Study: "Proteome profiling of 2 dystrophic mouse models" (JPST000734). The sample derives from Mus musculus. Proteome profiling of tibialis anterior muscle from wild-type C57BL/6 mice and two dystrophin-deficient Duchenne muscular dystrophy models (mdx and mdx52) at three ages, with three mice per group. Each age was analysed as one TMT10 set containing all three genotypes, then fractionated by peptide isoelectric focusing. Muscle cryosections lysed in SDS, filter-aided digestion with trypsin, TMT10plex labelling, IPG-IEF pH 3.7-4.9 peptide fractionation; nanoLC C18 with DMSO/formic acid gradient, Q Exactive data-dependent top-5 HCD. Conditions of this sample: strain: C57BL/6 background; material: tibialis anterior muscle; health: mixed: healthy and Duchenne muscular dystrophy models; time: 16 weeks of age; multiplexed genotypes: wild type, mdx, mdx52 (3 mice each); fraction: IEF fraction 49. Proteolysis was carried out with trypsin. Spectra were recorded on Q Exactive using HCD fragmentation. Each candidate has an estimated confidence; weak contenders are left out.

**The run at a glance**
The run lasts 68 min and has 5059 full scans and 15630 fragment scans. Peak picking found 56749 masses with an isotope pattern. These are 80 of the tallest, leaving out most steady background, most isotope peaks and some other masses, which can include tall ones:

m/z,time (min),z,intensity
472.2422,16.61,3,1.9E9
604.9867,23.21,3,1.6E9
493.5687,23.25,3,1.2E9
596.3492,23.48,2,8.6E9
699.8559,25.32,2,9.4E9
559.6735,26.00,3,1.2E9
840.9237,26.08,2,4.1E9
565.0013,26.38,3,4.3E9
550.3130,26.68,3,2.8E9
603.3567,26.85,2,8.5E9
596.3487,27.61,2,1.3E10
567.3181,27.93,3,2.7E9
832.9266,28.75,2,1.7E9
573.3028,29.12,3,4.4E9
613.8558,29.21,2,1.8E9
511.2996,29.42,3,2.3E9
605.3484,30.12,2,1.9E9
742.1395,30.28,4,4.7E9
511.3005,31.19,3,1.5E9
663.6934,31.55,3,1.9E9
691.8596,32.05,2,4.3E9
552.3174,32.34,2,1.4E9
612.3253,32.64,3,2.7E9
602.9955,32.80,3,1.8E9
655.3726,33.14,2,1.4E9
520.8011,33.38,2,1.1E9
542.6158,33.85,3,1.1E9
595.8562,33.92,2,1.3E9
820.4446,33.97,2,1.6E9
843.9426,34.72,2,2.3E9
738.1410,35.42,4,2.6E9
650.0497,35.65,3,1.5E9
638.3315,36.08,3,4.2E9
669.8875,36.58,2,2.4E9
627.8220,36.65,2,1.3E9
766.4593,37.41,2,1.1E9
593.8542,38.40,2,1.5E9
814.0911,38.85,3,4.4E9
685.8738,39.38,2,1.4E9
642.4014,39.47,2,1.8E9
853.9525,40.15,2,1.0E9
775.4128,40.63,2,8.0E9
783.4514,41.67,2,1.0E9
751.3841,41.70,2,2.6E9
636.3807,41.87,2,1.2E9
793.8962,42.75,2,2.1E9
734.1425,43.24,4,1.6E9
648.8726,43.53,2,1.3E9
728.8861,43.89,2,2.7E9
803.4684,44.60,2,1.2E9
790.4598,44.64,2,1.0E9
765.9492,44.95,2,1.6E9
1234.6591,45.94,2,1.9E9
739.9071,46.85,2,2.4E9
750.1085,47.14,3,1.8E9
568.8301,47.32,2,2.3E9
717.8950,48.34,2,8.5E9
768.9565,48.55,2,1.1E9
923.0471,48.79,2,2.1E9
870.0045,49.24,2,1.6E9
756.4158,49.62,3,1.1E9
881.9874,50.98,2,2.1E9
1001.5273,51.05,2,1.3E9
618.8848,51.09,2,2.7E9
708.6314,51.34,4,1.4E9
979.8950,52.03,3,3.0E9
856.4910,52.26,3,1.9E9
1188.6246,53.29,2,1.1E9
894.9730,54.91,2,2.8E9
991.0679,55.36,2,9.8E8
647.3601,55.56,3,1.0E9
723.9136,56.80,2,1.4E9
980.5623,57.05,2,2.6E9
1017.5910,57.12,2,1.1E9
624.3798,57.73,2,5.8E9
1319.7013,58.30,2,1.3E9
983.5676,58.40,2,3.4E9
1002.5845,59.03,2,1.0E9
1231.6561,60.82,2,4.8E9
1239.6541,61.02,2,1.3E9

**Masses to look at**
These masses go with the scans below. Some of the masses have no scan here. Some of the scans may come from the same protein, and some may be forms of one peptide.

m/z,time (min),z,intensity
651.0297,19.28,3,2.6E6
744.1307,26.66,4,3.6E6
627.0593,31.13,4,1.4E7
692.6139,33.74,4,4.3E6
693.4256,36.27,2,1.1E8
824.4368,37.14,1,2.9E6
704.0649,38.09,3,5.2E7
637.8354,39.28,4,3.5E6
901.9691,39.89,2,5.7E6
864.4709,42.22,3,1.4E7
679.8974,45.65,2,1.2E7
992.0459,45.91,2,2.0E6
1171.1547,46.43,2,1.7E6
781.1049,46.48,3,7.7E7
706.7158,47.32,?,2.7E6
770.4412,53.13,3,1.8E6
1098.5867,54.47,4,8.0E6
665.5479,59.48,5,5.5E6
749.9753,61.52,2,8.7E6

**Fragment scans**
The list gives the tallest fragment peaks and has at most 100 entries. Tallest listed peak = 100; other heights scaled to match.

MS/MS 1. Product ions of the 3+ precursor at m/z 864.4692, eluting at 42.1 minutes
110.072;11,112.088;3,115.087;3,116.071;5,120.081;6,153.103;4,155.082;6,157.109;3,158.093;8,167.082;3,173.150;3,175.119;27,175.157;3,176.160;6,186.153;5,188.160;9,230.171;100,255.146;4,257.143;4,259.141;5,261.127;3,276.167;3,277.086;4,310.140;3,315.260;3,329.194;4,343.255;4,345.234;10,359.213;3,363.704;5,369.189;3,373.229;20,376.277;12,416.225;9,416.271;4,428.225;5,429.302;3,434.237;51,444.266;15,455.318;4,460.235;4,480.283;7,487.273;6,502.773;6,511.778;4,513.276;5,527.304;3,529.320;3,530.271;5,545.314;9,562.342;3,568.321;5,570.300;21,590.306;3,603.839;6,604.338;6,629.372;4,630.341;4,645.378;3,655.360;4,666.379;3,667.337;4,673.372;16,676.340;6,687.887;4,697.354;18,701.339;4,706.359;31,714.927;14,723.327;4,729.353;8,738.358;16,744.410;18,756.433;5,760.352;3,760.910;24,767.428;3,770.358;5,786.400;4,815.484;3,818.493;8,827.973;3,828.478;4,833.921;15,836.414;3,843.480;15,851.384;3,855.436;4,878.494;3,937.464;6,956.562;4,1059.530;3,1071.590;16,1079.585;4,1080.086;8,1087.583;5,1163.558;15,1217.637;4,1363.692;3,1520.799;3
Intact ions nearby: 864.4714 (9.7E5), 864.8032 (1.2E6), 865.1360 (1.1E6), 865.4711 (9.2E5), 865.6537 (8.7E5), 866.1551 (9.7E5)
Top candidate: (tmt)-E(me)ATQAVLDK(tmt)PETLSSDASTR, probability 90%
Source protein: Very long-chain specific acyl-CoA dehydrogenase, mitochondrial (Acadvl, P50544)
Peak labels: 112.088 imm(R-NH3) | 157.109 y1-H2O | 158.093 y1-NH3 | 175.119 y1 | 230.171 cleaved tag | 259.141 y2-NH3 | 276.167 y2 | 310.140 y6-NH3++ | 345.234 a1 | 373.229 b1 | 416.225 y4-H2O | 416.271 a2 | 434.237 y4 | 444.266 b2 | 527.304 b3-H2O | 545.314 b3 | 645.378 a4 | 655.360 b4-H2O | 673.372 b4 | 714.927 b9++ | 723.327 y7 | 744.410 b5 | 760.910 y12++ | 815.484 a6 | 827.973 b11++ | 828.478 b11++ isotope | 836.414 y8 | 843.480 b6 | 878.494 b12++ | 937.464 y9 | 956.562 b7 | 1071.590 b8 | 1079.585 b16++ | 1080.086 b16++ isotope | 1163.558 y11

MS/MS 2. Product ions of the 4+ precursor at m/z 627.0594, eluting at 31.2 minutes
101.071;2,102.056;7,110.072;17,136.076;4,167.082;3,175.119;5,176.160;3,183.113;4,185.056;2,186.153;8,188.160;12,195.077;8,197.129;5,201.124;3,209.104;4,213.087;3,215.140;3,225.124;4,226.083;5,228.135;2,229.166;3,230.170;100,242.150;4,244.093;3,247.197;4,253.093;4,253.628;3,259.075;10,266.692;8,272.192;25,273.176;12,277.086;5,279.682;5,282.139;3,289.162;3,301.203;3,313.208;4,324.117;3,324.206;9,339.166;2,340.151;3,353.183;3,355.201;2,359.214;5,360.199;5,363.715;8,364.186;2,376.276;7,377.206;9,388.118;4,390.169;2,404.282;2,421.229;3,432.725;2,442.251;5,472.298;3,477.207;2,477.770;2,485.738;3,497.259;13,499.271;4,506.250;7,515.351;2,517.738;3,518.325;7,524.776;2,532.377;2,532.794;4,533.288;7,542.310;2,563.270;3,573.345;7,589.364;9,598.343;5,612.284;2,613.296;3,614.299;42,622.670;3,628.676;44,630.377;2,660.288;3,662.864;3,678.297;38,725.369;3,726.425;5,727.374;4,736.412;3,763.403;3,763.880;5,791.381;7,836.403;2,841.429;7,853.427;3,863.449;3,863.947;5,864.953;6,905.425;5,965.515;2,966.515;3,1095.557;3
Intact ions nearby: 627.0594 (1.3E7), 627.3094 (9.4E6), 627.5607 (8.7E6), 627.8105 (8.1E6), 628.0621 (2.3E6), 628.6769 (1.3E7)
Top candidate: no confident match

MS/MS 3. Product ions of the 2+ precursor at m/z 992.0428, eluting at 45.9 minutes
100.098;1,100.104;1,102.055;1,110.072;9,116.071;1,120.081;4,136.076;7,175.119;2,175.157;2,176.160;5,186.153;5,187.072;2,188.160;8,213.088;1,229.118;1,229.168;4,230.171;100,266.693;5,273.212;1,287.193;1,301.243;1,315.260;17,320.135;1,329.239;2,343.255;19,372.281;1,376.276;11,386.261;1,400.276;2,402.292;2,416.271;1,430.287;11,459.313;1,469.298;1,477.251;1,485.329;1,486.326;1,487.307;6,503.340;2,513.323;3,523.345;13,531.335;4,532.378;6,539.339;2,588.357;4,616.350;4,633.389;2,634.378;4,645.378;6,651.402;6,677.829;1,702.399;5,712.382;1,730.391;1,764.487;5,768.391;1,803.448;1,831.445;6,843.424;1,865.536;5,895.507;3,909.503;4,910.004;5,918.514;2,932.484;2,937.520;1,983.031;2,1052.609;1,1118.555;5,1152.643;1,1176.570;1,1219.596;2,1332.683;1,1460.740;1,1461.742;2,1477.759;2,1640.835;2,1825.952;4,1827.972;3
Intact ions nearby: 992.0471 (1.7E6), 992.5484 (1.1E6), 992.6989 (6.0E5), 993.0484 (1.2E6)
Top candidate: (tmt)-ISTGGGETGETLQK(tmt)F, probability 99%
Source protein: Periostin (Postn, Q62009)
Peak labels: 102.055 imm(E) | 120.081 imm(F) | 230.171 cleaved tag | 315.260 a1 | 343.255 b1 | 402.292 a2 | 430.287 b2 | 503.340 a3 | 513.323 b3-H2O | 523.345 y2 | 531.335 b3 | 588.357 b4 | 633.389 y3-H2O | 634.378 y3-NH3 | 645.378 b5 | 651.402 y3 | 702.399 b6 | 764.487 y4 | 803.448 a7 | 831.445 b7 | 865.536 y5 | 909.503 b14++ | 910.004 b14++ isotope | 932.484 b8 | 983.031 precursor-H2O++ | 1118.555 b10 | 1152.643 y8 | 1219.596 b11 | 1332.683 b12 | 1460.740 b13 | 1461.742 b13 isotope | 1640.835 y14

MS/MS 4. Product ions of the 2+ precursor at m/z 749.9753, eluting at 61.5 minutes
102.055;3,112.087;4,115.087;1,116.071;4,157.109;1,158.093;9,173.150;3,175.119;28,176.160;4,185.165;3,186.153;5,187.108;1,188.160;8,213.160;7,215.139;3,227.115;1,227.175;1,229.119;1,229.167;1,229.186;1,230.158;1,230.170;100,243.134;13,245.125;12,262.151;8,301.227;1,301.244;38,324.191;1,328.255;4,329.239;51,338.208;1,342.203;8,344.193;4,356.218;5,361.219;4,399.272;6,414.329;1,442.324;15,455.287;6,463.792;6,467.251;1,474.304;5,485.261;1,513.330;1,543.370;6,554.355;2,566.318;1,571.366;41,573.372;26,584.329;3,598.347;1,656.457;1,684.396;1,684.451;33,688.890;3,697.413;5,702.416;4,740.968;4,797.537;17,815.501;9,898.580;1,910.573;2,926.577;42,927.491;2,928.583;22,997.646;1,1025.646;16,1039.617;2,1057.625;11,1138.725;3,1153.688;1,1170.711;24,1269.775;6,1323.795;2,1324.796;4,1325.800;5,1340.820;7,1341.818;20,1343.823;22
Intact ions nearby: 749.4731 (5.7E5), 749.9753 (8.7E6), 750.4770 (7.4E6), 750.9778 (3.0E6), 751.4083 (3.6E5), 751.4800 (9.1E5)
Top candidate: (tmt)-VLEILEVLVSR, probability 99%
Source protein: RILP-like protein 1 (Rilpl1, Q9JJC6)
Peak labels: 102.055 imm(E) | 112.087 imm(R-NH3) | 157.109 y1-H2O | 158.093 y1-NH3 | 175.119 y1 | 185.165 internal-VL-CO | 187.108 internal-VS | 213.160 internal-VL | 215.139 internal-LE-CO | 227.175 internal-IL | 229.119 internal-EV | 230.170 cleaved tag | 243.134 internal-LE | 245.125 y2-NH3 | 262.151 y2 | 301.244 a1 | 324.191 internal-LEV-H2O | 329.239 b1 | 338.208 internal-LEI-H2O | 342.203 internal-LEV | 344.193 y3-NH3 | 356.218 internal-LEI | 361.219 y3 | 414.329 a2 | 442.324 b2 | 455.287 internal-ILEV | 474.304 y4 | 485.261 internal-EILE | 543.370 a3 | 571.366 b3 | 573.372 y5 | 656.457 a4 | 684.451 b4 | 702.416 y6 | 740.968 precursor-H2O++ | 797.537 b5 | 815.501 y7 | 898.580 a6 | 910.573 y8-H2O | 926.577 b6 | 928.583 y8 | 997.646 a7 | 1025.646 b7 | 1039.617 y9-H2O | 1057.625 y9 | 1138.725 b8 | 1153.688 y10-NH3 | 1170.711 y10

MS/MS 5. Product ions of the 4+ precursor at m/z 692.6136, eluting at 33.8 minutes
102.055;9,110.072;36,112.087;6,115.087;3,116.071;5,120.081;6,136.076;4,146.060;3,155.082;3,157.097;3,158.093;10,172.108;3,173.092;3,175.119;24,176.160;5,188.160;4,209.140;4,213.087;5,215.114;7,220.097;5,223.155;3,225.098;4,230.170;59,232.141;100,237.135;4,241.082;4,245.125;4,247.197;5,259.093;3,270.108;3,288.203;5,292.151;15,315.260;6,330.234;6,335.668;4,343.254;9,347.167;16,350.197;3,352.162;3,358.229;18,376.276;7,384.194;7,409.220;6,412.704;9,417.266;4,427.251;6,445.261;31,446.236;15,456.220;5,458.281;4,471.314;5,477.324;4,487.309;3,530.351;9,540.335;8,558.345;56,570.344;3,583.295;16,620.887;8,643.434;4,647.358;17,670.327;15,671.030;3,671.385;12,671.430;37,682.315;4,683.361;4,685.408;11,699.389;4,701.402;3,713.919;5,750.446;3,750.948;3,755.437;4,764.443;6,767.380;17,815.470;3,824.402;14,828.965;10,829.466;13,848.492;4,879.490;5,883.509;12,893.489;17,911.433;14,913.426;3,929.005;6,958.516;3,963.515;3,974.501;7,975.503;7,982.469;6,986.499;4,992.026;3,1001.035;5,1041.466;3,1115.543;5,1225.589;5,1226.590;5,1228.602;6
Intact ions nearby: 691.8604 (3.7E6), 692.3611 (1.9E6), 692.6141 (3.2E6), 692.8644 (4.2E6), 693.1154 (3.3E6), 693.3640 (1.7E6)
Top candidate: (tmt)-QSLLPDK(tmt)EGTEEASGPSHVDGR, probability 99%
Source protein: Tight junction-associated protein 1 (Tjap1, Q9DCD5)
Peak labels: 102.055 imm(E) | 110.072 imm(H) | 112.087 imm(R-NH3) | 155.082 internal-GP | 158.093 y1-NH3 | 175.119 y1 | 209.140 internal-HV-CO | 213.087 internal-PD | 215.114 y2-NH3 | 225.098 internal-SH | 230.170 cleaved tag | 232.141 y2 | 237.135 internal-HV | 241.082 internal-EE-H2O | 259.093 internal-EE | 292.151 y5++ | 330.234 a1 | 335.668 y6++ | 347.167 y3 | 352.162 internal-HVD | 358.229 b1 | 384.194 y7++ | 412.704 y8++ | 417.266 a2 | 427.251 b2-H2O | 445.261 b2 | 446.236 y4 | 456.220 y9++ | 487.309 internal-K(tmt)E | 530.351 a3 | 540.335 b3-H2O | 558.345 b3 | 570.344 internal-PDK(tmt) | 583.295 y5 | 620.887 b7++ | 643.434 a4 | 670.327 y6 | 671.430 b4 | 685.408 b8++ | 699.389 internal-PDK(tmt)E | 713.919 b9++ | 755.437 b10-H2O++ | 764.443 b10++ | 767.380 y7 | 824.402 y8 | 828.965 b11++ | 829.466 b11++ isotope | 883.509 b6 | 893.489 b12++ | 911.433 y9 | 929.005 b13++ | 963.515 b14-H2O++ | 982.469 y10 | 992.026 b15-H2O++ | 1001.035 b15++

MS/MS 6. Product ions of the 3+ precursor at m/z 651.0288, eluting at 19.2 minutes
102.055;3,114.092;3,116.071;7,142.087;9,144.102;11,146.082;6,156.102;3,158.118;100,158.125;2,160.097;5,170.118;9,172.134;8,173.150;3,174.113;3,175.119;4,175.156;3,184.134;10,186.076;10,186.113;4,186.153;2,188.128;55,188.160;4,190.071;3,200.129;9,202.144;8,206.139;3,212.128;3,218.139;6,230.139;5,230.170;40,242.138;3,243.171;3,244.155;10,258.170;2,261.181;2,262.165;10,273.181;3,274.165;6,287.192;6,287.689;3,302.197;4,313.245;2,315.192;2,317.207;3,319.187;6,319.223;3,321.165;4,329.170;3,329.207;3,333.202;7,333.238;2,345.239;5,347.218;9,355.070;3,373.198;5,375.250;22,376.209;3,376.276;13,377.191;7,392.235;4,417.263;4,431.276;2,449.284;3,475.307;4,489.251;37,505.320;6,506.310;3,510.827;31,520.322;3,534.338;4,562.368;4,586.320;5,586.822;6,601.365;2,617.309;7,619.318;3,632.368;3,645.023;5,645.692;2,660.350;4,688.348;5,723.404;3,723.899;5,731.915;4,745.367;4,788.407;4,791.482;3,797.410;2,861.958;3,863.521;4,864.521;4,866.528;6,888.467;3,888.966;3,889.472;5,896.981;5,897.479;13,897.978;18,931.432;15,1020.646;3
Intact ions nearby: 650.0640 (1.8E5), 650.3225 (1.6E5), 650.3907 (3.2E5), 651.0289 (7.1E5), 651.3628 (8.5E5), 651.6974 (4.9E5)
Top candidate: (tmt)-GSDQAGADASK(tmt)EK(tmt), probability 99%
Source protein: Band 4.1-like protein 2 (Epb41l2, O70318)
Peak labels: 102.055 imm(E) | 230.170 cleaved tag | 244.155 y2-H2O++ | 287.192 b1 | 376.276 y1 | 475.307 y4++ | 489.251 b3 | 505.320 y2 | 510.827 y5++ | 617.309 b4 | 632.368 y8++ | 645.023 precursor-H2O+++ | 660.350 a5 | 688.348 b5 | 723.404 y10-NH3++ | 723.899 y10-NH3++ isotope | 731.915 y10++ | 745.367 b6 | 788.407 b12++ | 931.432 b8 | 1020.646 y5

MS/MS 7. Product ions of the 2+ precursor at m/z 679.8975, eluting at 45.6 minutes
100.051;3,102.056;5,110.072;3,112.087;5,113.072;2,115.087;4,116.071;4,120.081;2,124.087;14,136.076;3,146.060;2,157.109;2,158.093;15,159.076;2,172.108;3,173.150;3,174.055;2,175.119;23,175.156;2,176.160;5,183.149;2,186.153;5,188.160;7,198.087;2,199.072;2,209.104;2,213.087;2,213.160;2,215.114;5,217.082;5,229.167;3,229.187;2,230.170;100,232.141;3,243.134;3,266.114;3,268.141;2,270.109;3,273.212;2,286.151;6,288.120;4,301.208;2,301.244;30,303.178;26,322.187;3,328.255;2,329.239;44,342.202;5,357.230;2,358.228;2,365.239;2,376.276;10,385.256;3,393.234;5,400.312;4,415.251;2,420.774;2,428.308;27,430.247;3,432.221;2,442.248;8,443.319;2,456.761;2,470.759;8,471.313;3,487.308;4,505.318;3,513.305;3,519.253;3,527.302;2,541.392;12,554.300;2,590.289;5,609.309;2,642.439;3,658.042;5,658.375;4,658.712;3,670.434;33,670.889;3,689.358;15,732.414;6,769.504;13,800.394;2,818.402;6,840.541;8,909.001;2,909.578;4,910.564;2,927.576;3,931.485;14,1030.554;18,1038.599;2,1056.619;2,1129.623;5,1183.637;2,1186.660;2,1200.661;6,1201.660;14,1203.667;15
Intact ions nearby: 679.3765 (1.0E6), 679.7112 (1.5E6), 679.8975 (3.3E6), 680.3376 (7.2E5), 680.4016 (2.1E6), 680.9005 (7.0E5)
Top candidate: (tmt)-VVLEVASEAGR, probability 99%
Source protein: Laminin subunit alpha-5 (Lama5, Q61001)
Peak labels: 102.056 imm(E) | 112.087 imm(R-NH3) | 157.109 y1-H2O | 158.093 y1-NH3 | 159.076 internal-AS | 175.119 y1 | 199.072 internal-SE-H2O | 213.160 internal-VL | 215.114 y2-NH3 | 217.082 internal-SE | 230.170 cleaved tag | 232.141 y2 | 243.134 internal-LE | 270.109 internal-ASE-H2O | 286.151 y3-NH3 | 288.120 internal-ASE | 301.244 a1 | 303.178 y3 | 329.239 b1 | 342.202 internal-VLE | 400.312 a2 | 428.308 b2 | 432.221 y4 | 519.253 y5 | 541.392 b3 | 590.289 y6 | 642.439 a4 | 670.434 b4 | 670.889 precursor-H2O++ | 689.358 y7 | 769.504 b5 | 800.394 y8-H2O | 818.402 y8 | 840.541 b6 | 927.576 b7 | 931.485 y9 | 1030.554 y10 | 1038.599 b8-H2O | 1056.619 b8

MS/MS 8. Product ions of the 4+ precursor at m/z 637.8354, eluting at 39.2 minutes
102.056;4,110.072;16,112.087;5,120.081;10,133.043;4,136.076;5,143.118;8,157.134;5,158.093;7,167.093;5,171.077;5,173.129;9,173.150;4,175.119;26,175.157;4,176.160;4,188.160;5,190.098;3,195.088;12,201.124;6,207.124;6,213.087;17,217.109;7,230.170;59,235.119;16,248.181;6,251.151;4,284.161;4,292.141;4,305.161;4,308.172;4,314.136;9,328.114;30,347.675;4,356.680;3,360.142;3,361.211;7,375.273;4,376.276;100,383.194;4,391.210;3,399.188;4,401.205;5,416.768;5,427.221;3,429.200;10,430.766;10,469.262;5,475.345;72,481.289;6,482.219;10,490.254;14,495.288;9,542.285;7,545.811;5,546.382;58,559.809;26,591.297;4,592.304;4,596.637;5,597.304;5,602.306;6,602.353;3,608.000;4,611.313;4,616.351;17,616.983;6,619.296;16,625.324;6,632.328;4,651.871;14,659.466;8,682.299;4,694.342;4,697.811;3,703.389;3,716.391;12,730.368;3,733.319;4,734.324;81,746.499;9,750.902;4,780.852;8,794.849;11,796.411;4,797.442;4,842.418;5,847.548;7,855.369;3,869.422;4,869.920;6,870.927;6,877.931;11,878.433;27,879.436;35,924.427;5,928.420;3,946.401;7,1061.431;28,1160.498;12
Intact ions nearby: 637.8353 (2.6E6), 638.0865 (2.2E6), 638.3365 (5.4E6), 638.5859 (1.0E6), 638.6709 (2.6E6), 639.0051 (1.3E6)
Top candidate: (tmt)-MEEDPDDVPHGHITSLAVK(tmt), probability 99%
Source protein: N-alpha-acetyltransferase 10 (Naa10, Q9QY36) (or a close relative)
Peak labels: 102.056 imm(E) | 110.072 imm(H) | 167.093 internal-HG-CO | 173.129 internal-SL-CO | 195.088 internal-HG | 201.124 internal-SL | 207.124 internal-PH-CO | 213.087 internal-DP | 230.170 cleaved tag | 235.119 internal-PH | 251.151 internal-HI | 292.141 internal-PHG | 308.172 internal-GHI | 328.114 internal-DPD | 361.211 b1 | 376.276 y1 | 391.210 internal-VPHG | 429.200 internal-PHGH | 475.345 y2 | 490.254 b2 | 542.285 internal-PHGHI | 546.382 y3 | 591.297 a3 | 619.296 b3 | 659.466 y4 | 697.811 b10++ | 734.324 b4 | 746.499 y5 | 794.849 b12++ | 847.548 y6 | 946.401 b6 | 1061.431 b7 | 1160.498 b8

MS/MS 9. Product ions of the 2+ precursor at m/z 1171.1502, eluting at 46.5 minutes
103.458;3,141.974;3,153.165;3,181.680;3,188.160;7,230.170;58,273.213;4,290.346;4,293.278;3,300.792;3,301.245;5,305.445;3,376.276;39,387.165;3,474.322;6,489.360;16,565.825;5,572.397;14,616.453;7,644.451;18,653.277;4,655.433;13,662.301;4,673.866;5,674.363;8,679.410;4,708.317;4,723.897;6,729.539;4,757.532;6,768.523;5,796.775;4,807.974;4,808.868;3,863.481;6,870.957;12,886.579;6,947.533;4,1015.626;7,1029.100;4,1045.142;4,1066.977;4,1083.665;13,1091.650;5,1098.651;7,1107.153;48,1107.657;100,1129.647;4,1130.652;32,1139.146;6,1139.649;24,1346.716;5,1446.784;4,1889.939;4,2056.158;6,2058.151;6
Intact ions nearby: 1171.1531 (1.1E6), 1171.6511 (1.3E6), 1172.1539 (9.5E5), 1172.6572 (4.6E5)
Top candidate: (tmt)-GK(tmt)IEEDSEVLM(ox)M(ox)IK(tmt), probability 99%
Source protein: Protein CutA (Cuta, Q9CQ89)
Peak labels: 230.170 cleaved tag | 376.276 y1 | 489.360 y2 | 572.397 y3-CH4SO | 616.453 a2 | 644.451 b2 | 673.866 b8++ | 674.363 b8++ isotope | 729.539 a3 | 757.532 b3 | 886.579 b4 | 1015.626 b5 | 1130.652 b6 | 1346.716 b8

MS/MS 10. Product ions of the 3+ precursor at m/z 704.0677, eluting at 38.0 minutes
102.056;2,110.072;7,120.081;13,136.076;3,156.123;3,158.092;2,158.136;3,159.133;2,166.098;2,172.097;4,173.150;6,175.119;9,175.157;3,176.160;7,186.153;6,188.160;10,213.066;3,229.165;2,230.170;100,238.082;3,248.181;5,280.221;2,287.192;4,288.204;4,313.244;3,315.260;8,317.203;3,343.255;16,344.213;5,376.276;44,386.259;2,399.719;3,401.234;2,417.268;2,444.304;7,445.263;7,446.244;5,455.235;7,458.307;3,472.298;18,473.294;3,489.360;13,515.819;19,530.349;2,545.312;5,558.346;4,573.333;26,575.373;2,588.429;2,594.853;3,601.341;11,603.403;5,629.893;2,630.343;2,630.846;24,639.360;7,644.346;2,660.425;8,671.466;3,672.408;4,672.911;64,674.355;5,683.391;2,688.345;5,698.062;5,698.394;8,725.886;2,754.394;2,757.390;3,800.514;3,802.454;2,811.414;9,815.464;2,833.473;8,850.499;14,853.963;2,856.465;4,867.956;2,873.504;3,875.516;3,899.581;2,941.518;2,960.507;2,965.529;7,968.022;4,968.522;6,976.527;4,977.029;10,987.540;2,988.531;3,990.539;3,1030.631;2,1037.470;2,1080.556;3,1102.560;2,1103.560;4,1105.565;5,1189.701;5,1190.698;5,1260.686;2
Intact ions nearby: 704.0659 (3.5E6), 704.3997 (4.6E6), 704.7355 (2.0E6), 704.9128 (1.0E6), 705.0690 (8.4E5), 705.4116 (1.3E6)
Top candidate: (tmt)-GGTLK(tmt)DDDW(kyn)GNIK(tmt), probability 90%
Source protein: Ubiquitin carboxyl-terminal hydrolase 14 (Usp14, Q9JMA1)
Peak labels: 230.170 cleaved tag | 287.192 b1 | 344.213 b2 | 376.276 y1 | 417.268 a3 | 445.263 b3 | 458.307 b5++ | 489.360 y2 | 515.819 b6++ | 530.349 a4 | 558.346 b4 | 573.333 b7++ | 603.403 y3 | 630.846 b8++ | 660.425 y4 | 698.062 precursor-H2O+++ | 698.394 precursor-NH3+++ | 725.886 b9++ | 754.394 b10++ | 811.414 b11++ | 833.473 y10++ | 850.499 y5 | 867.956 b12++ | 965.529 y6 | 1030.631 b6 | 1080.556 y7 | 1260.686 b8

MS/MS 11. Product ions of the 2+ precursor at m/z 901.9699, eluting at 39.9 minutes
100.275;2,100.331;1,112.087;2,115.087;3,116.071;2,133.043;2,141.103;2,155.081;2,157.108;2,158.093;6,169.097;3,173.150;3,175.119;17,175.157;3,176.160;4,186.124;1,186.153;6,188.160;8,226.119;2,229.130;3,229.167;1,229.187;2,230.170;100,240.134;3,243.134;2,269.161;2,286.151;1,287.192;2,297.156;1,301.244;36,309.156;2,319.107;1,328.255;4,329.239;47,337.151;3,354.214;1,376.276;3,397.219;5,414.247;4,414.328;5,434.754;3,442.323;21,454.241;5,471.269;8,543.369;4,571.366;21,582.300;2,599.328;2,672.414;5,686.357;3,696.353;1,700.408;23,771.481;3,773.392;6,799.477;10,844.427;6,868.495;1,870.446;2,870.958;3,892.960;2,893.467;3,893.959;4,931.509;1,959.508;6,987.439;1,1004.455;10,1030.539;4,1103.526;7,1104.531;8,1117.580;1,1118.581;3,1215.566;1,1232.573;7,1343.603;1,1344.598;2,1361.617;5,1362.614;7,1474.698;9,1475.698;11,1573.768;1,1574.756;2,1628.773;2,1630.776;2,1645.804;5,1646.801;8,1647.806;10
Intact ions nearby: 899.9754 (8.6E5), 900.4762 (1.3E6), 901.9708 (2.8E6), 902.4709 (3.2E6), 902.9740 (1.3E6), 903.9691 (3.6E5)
Top candidate: (tmt)-VLEEVC(cam)ASSQGPAAR, probability 99%
Source protein: RRP12-like protein (Rrp12, Q6P5B0)
Peak labels: 112.087 imm(R-NH3) | 133.043 imm(C(cam)) | 141.103 internal-PA-CO | 155.081 internal-GP | 157.108 y1-H2O | 158.093 y1-NH3 | 169.097 internal-PA | 175.119 y1 | 226.119 internal-GPA | 229.130 y2-NH3 | 230.170 cleaved tag | 240.134 internal-PAA | 243.134 internal-LE | 297.156 internal-GPAA | 301.244 a1 | 319.107 internal-C(cam)AS | 329.239 b1 | 397.219 y4-NH3 | 414.247 y4 | 414.328 a2 | 442.323 b2 | 454.241 y5-NH3 | 471.269 y5 | 543.369 a3 | 571.366 b3 | 582.300 y6-NH3 | 599.328 y6 | 672.414 a4 | 686.357 y7 | 700.408 b4 | 771.481 a5 | 773.392 y8 | 799.477 b5 | 844.427 y9 | 892.960 precursor-H2O++ | 893.467 precursor-H2O++ isotope | 931.509 a6 | 959.508 b6 | 987.439 y10-NH3 | 1004.455 y10 | 1030.539 b7 | 1103.526 y11 | 1104.531 y11 isotope | 1117.580 b8 | 1232.573 y12 | 1343.603 y13-H2O | 1344.598 y13-NH3 | 1361.617 y13 | 1362.614 y13 isotope | 1474.698 y14 | 1475.698 y14 isotope

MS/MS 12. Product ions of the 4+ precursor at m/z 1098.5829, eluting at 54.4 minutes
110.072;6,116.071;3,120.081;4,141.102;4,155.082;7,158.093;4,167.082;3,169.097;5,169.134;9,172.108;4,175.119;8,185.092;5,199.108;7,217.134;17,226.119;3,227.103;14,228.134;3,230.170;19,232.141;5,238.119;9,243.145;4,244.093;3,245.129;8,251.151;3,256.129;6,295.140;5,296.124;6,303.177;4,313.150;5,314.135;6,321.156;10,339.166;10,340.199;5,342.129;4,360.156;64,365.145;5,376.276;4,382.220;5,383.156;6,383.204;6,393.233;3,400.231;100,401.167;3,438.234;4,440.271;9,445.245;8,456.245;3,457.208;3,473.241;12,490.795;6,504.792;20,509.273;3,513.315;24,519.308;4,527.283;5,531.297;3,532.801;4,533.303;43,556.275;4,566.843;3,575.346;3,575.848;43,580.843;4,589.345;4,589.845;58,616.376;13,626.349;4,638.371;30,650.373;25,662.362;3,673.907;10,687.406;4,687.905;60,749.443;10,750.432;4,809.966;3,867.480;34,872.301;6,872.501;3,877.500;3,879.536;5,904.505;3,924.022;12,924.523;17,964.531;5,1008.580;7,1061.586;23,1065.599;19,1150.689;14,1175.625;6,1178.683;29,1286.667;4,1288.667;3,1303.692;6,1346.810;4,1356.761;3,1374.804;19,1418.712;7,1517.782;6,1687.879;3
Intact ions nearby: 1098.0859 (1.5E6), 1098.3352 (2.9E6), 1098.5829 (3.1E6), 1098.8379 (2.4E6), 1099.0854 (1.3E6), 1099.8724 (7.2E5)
Top candidate: (tmt)-YK(tmt)EEGIPVPFDLPESSPGTTVAVVDQNPSQVHLPAGR via the M+2 peak, probability 99%
Source protein: Myosin XVIIIb (Myo18b, E9PV66)
Peak labels: 110.072 imm(H) | 120.081 imm(F) | 141.102 internal-PA-CO | 155.082 internal-PG | 158.093 y1-NH3 | 167.082 internal-SP-H2O | 169.097 internal-PA | 175.119 y1 | 185.092 internal-SP | 199.108 internal-PE-CO | 217.134 internal-PF-CO | 226.119 internal-PAG | 227.103 internal-PE | 228.134 internal-QV | 230.170 cleaved tag | 232.141 y2 | 238.119 internal-PGT-H2O | 244.093 internal-DQ | 245.129 internal-PF | 251.151 internal-HL | 256.129 internal-PGT | 295.140 internal-PSQ-H2O | 296.124 internal-PES-H2O | 303.177 y3 | 313.150 internal-PSQ | 314.135 internal-PES | 360.156 internal-PFD | 382.220 y4-H2O | 383.204 y4-NH3 | 393.233 b1 | 400.231 y4 | 401.167 internal-PESS | 440.271 b3++ | 456.245 internal-PGTTV | 457.208 internal-VDQN | 473.241 internal-PFDL | 504.792 b4++ | 513.315 y5 | 527.283 internal-PGTTVA | 531.297 y10++ | 533.303 b5++ | 556.275 internal-PVPFD | 580.843 b6-H2O++ | 589.845 b6++ | 638.371 b7++ | 650.373 y6 | 662.362 internal-PSQVHL | 687.905 b8++ | 749.443 y7 | 809.966 b10++ | 867.480 b11++ | 877.500 y8 | 879.536 b3 | 924.022 b12++ | 924.523 b12++ isotope | 964.531 y9 | 1008.580 b4 | 1061.586 y10 | 1065.599 b5 | 1150.689 a6 | 1175.625 y11 | 1178.683 b6 | 1286.667 y12-NH3 | 1303.692 y12 | 1346.810 a8 | 1374.804 b8 | 1418.712 y13 | 1517.782 y14 | 1687.879 y16

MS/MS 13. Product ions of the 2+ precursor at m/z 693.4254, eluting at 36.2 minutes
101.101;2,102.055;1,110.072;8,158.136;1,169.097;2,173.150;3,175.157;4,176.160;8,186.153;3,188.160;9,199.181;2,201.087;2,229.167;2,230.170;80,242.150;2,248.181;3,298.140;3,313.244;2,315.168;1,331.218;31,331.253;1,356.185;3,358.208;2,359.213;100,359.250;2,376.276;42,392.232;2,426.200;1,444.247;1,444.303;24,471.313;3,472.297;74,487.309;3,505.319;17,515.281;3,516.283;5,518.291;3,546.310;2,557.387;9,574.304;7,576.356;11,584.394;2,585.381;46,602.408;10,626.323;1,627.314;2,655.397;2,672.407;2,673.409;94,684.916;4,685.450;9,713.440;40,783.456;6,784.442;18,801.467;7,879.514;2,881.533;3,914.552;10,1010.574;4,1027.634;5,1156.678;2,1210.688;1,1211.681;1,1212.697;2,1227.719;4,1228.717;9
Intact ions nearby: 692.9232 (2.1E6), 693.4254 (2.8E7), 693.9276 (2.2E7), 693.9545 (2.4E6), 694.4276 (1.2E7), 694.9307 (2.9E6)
Top candidate: (tmt)-EIIQPAEK(tmt), probability 99%
Source protein: Periostin (Postn, Q62009)
Peak labels: 102.055 imm(E) | 169.097 internal-PA | 201.087 internal-AE | 230.170 cleaved tag | 242.150 internal-IQ | 298.140 internal-PAE | 331.218 a1 | 359.213 b1 | 359.250 y1-NH3 | 376.276 y1 | 392.232 y5-H2O++ | 426.200 internal-QPAE | 444.303 a2 | 472.297 b2 | 487.309 y2-H2O | 505.319 y2 | 557.387 a3 | 576.356 y3 | 585.381 b3 | 655.397 y4-H2O | 673.409 y4 | 684.916 precursor-NH3++ | 685.450 a4 | 713.440 b4 | 783.456 y5-H2O | 784.442 y5-NH3 | 801.467 y5 | 881.533 b6 | 914.552 y6 | 1010.574 b7 | 1027.634 y7

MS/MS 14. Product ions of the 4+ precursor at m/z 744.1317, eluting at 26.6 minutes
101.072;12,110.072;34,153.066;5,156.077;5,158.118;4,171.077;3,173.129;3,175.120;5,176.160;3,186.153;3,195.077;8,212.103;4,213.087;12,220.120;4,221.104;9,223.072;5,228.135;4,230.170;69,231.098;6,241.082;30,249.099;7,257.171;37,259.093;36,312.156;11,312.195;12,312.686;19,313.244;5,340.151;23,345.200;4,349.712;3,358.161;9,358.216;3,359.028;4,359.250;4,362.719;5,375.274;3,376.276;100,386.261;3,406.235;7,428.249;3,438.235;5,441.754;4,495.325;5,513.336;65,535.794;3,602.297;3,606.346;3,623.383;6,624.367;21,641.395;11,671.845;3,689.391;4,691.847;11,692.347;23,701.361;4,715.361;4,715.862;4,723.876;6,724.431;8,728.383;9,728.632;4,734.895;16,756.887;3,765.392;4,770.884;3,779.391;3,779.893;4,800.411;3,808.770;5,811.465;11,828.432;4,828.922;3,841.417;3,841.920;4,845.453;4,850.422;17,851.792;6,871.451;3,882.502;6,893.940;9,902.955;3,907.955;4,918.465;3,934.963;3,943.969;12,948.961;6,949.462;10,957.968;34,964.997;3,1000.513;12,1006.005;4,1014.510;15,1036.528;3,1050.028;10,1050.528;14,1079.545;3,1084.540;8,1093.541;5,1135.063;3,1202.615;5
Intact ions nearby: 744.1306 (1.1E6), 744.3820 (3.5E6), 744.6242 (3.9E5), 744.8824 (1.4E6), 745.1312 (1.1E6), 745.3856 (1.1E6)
Top candidate: (tmt)-GTVQTEEK(succ)PREDSQLASM(ox)QHK(tmt), probability 85%
Source protein: Microtubule-associated protein 4 (Map4, P27546)
Peak labels: 101.072 imm(Q) | 110.072 imm(H) | 213.087 internal-TE-H2O | 228.135 internal-VQ | 230.170 cleaved tag | 231.098 internal-TE | 241.082 internal-EE-H2O | 257.171 y2++ | 259.093 internal-EE | 312.686 y3-NH3++ | 340.151 internal-EK(succ)-H2O | 358.161 internal-EK(succ) | 359.250 y1-NH3 | 376.276 y1 | 406.235 y5-CH4SO++ | 438.235 y5++ | 495.325 y2-H2O | 513.336 y2 | 623.383 y3-H2O | 624.367 y3-NH3 | 641.395 y3 | 724.431 y4-CH4SO | 728.383 b10++ | 811.465 y5-CH4SO | 828.432 b6-NH3 | 828.922 y12-H2O++ | 841.417 b12-H2O++ | 841.920 b12-H2O++ isotope | 845.453 b6 | 850.422 b12++ | 882.502 y6-CH4SO | 893.940 b13++ | 948.961 b14-H2O++ | 949.462 b14-NH3++ | 957.968 b14++ | 1000.513 y14++ | 1006.005 b15-NH3++ | 1014.510 b15++ | 1050.028 b16++ | 1050.528 b16++ isotope | 1084.540 b17-H2O++ | 1093.541 b17++ | 1202.615 b8

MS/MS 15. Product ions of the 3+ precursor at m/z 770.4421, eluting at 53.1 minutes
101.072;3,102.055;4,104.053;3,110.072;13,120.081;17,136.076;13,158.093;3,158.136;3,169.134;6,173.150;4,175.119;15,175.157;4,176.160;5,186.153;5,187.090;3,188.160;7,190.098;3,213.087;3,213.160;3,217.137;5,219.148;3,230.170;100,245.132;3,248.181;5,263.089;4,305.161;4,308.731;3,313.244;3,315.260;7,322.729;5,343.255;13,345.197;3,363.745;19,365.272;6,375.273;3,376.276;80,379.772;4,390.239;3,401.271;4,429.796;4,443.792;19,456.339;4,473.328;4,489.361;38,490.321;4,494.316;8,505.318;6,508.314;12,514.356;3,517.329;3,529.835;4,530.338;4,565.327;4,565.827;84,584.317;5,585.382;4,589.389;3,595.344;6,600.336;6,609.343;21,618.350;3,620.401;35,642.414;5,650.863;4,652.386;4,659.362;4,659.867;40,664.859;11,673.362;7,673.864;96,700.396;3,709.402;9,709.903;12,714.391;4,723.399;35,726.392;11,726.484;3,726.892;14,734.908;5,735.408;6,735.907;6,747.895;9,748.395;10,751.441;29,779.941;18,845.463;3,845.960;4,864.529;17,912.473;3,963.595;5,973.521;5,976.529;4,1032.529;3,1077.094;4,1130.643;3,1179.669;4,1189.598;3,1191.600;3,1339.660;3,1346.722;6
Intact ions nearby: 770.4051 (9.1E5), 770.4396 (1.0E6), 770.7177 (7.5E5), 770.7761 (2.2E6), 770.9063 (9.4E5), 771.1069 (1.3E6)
Compared with scan 9, the neutral mass is about 31.98 Da lighter. Recurring here: scan 9's b6, b8, b8++, y1 and y2.
Top candidate: (tmt)-GK(tmt)IEEDSEVLMMIK(tmt), probability 99%
Source protein: Protein CutA (Cuta, Q9CQ89)
Peak labels: 102.055 imm(E) | 104.053 imm(M) | 213.160 internal-VL | 217.137 internal-LM-CO | 230.170 cleaved tag | 245.132 internal-LM | 263.089 internal-MM | 322.729 b2++ | 376.276 y1 | 443.792 b4++ | 489.361 y2 | 508.314 b5++ | 565.827 b6++ | 600.336 b7-H2O++ | 609.343 b7++ | 620.401 y3 | 664.859 b8-H2O++ | 673.864 b8++ | 714.391 b9-H2O++ | 723.399 b9++ | 751.441 y4 | 779.941 b10++ | 845.463 b11++ | 845.960 b11++ isotope | 864.529 y5 | 963.595 y6 | 1130.643 b6 | 1179.669 y8 | 1346.722 b8

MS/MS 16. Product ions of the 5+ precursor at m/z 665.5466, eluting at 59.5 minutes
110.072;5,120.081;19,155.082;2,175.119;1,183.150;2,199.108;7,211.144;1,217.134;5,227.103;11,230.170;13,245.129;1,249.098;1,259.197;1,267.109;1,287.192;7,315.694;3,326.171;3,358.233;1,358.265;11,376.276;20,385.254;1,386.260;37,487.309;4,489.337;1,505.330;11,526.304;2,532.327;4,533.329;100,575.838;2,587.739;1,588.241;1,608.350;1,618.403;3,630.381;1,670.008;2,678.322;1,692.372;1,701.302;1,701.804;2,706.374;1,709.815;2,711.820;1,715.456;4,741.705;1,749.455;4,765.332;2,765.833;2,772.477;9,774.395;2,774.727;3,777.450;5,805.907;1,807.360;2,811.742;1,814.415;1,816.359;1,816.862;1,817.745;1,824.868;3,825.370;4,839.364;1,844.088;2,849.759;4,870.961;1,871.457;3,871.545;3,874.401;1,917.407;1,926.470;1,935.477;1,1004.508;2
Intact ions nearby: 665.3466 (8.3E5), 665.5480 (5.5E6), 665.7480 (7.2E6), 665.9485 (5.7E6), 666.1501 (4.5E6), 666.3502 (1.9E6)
Top candidate: (tmt)-GVFPFPEVSQHELSEINQFVGPLEK(tmt) plus a calcium ion in place of two protons (+37.947 Da), site not determined, probability 90%
Source protein: Complex I assembly factor ACAD9, mitochondrial (Acad9, Q8JZN5)
Peak labels: 110.072 imm(H) | 120.081 imm(F) | 155.082 internal-GP | 183.150 internal-PL-CO | 199.108 internal-PE-CO | 211.144 internal-PL | 217.134 internal-FP-CO | 227.103 internal-PE | 230.170 cleaved tag | 245.129 internal-FP | 249.098 internal-HE-H2O | 259.197 a1 | 267.109 internal-HE | 287.192 b1 | 326.171 internal-PEV | 358.233 y4++ | 358.265 a2 | 376.276 y1 | 386.260 b2 | 487.309 y2-H2O | 505.330 a3 | 533.329 b3 | 618.403 y3 | 630.381 b4 | 678.322 internal-PEVSQH | 715.456 y4 | 749.455 a5 | 772.477 y5 | 774.395 y18+++ | 774.727 y18+++ isotope | 777.450 b5 | 805.907 y12-NH3++ | 814.415 y12++ | 849.759 y20+++ | 870.961 y13++ | 871.457 y13++ isotope | 871.545 y6 | 926.470 y14-H2O++ | 935.477 y14++

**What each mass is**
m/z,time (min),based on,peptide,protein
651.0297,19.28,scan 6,(tmt)-GSDQAGADASK(tmt)EK(tmt),Epb41l2
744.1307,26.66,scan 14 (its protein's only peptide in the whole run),(tmt)-GTVQTEEK(succ)PREDSQLASM(ox)QHK(tmt),Map4 (rests on one peptide)
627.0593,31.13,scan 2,not assigned,-
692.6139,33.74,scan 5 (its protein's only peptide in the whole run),(tmt)-QSLLPDK(tmt)EGTEEASGPSHVDGR,Tjap1 (rests on one peptide)
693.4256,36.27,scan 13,(tmt)-EIIQPAEK(tmt),Postn
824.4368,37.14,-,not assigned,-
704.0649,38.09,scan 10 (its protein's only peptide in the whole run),(tmt)-GGTLK(tmt)DDDW(kyn)GNIK(tmt),Usp14 (rests on one peptide)
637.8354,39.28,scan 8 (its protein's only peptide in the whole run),(tmt)-MEEDPDDVPHGHITSLAVK(tmt),Naa10 (or a close relative) (rests on one peptide)
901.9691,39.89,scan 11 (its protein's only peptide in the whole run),(tmt)-VLEEVC(cam)ASSQGPAAR,Rrp12 (rests on one peptide)
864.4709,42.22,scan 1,(tmt)-E(me)ATQAVLDK(tmt)PETLSSDASTR,Acadvl
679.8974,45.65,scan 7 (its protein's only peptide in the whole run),(tmt)-VVLEVASEAGR,Lama5 (rests on one peptide)
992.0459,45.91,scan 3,(tmt)-ISTGGGETGETLQK(tmt)F,Postn
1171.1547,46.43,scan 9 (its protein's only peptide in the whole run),(tmt)-GK(tmt)IEEDSEVLM(ox)M(ox)IK(tmt),Cuta (rests on one peptide)
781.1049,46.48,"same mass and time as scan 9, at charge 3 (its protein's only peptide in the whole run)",(tmt)-GK(tmt)IEEDSEVLM(ox)M(ox)IK(tmt),Cuta (rests on one peptide)
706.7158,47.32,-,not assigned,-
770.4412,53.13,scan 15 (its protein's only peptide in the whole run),(tmt)-GK(tmt)IEEDSEVLMMIK(tmt),Cuta (rests on one peptide)
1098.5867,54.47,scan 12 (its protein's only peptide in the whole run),(tmt)-YK(tmt)EEGIPVPFDLPESSPGTTVAVVDQNPSQVHLPAGR via the M+2 peak,Myo18b (rests on one peptide)
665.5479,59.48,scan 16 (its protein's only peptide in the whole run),"(tmt)-GVFPFPEVSQHELSEINQFVGPLEK(tmt), carrying a calcium ion in place of two protons (+37.947 Da) at an undetermined site",Acad9 (rests on one peptide)
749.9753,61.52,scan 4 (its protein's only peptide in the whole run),(tmt)-VLEILEVLVSR,Rilpl1 (rests on one peptide)

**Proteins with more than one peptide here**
- Scans 3 and 13: 2 peptides of Periostin (Postn, Q62009). These scans cover residues 492-499 and 767-781 of its 838 residues.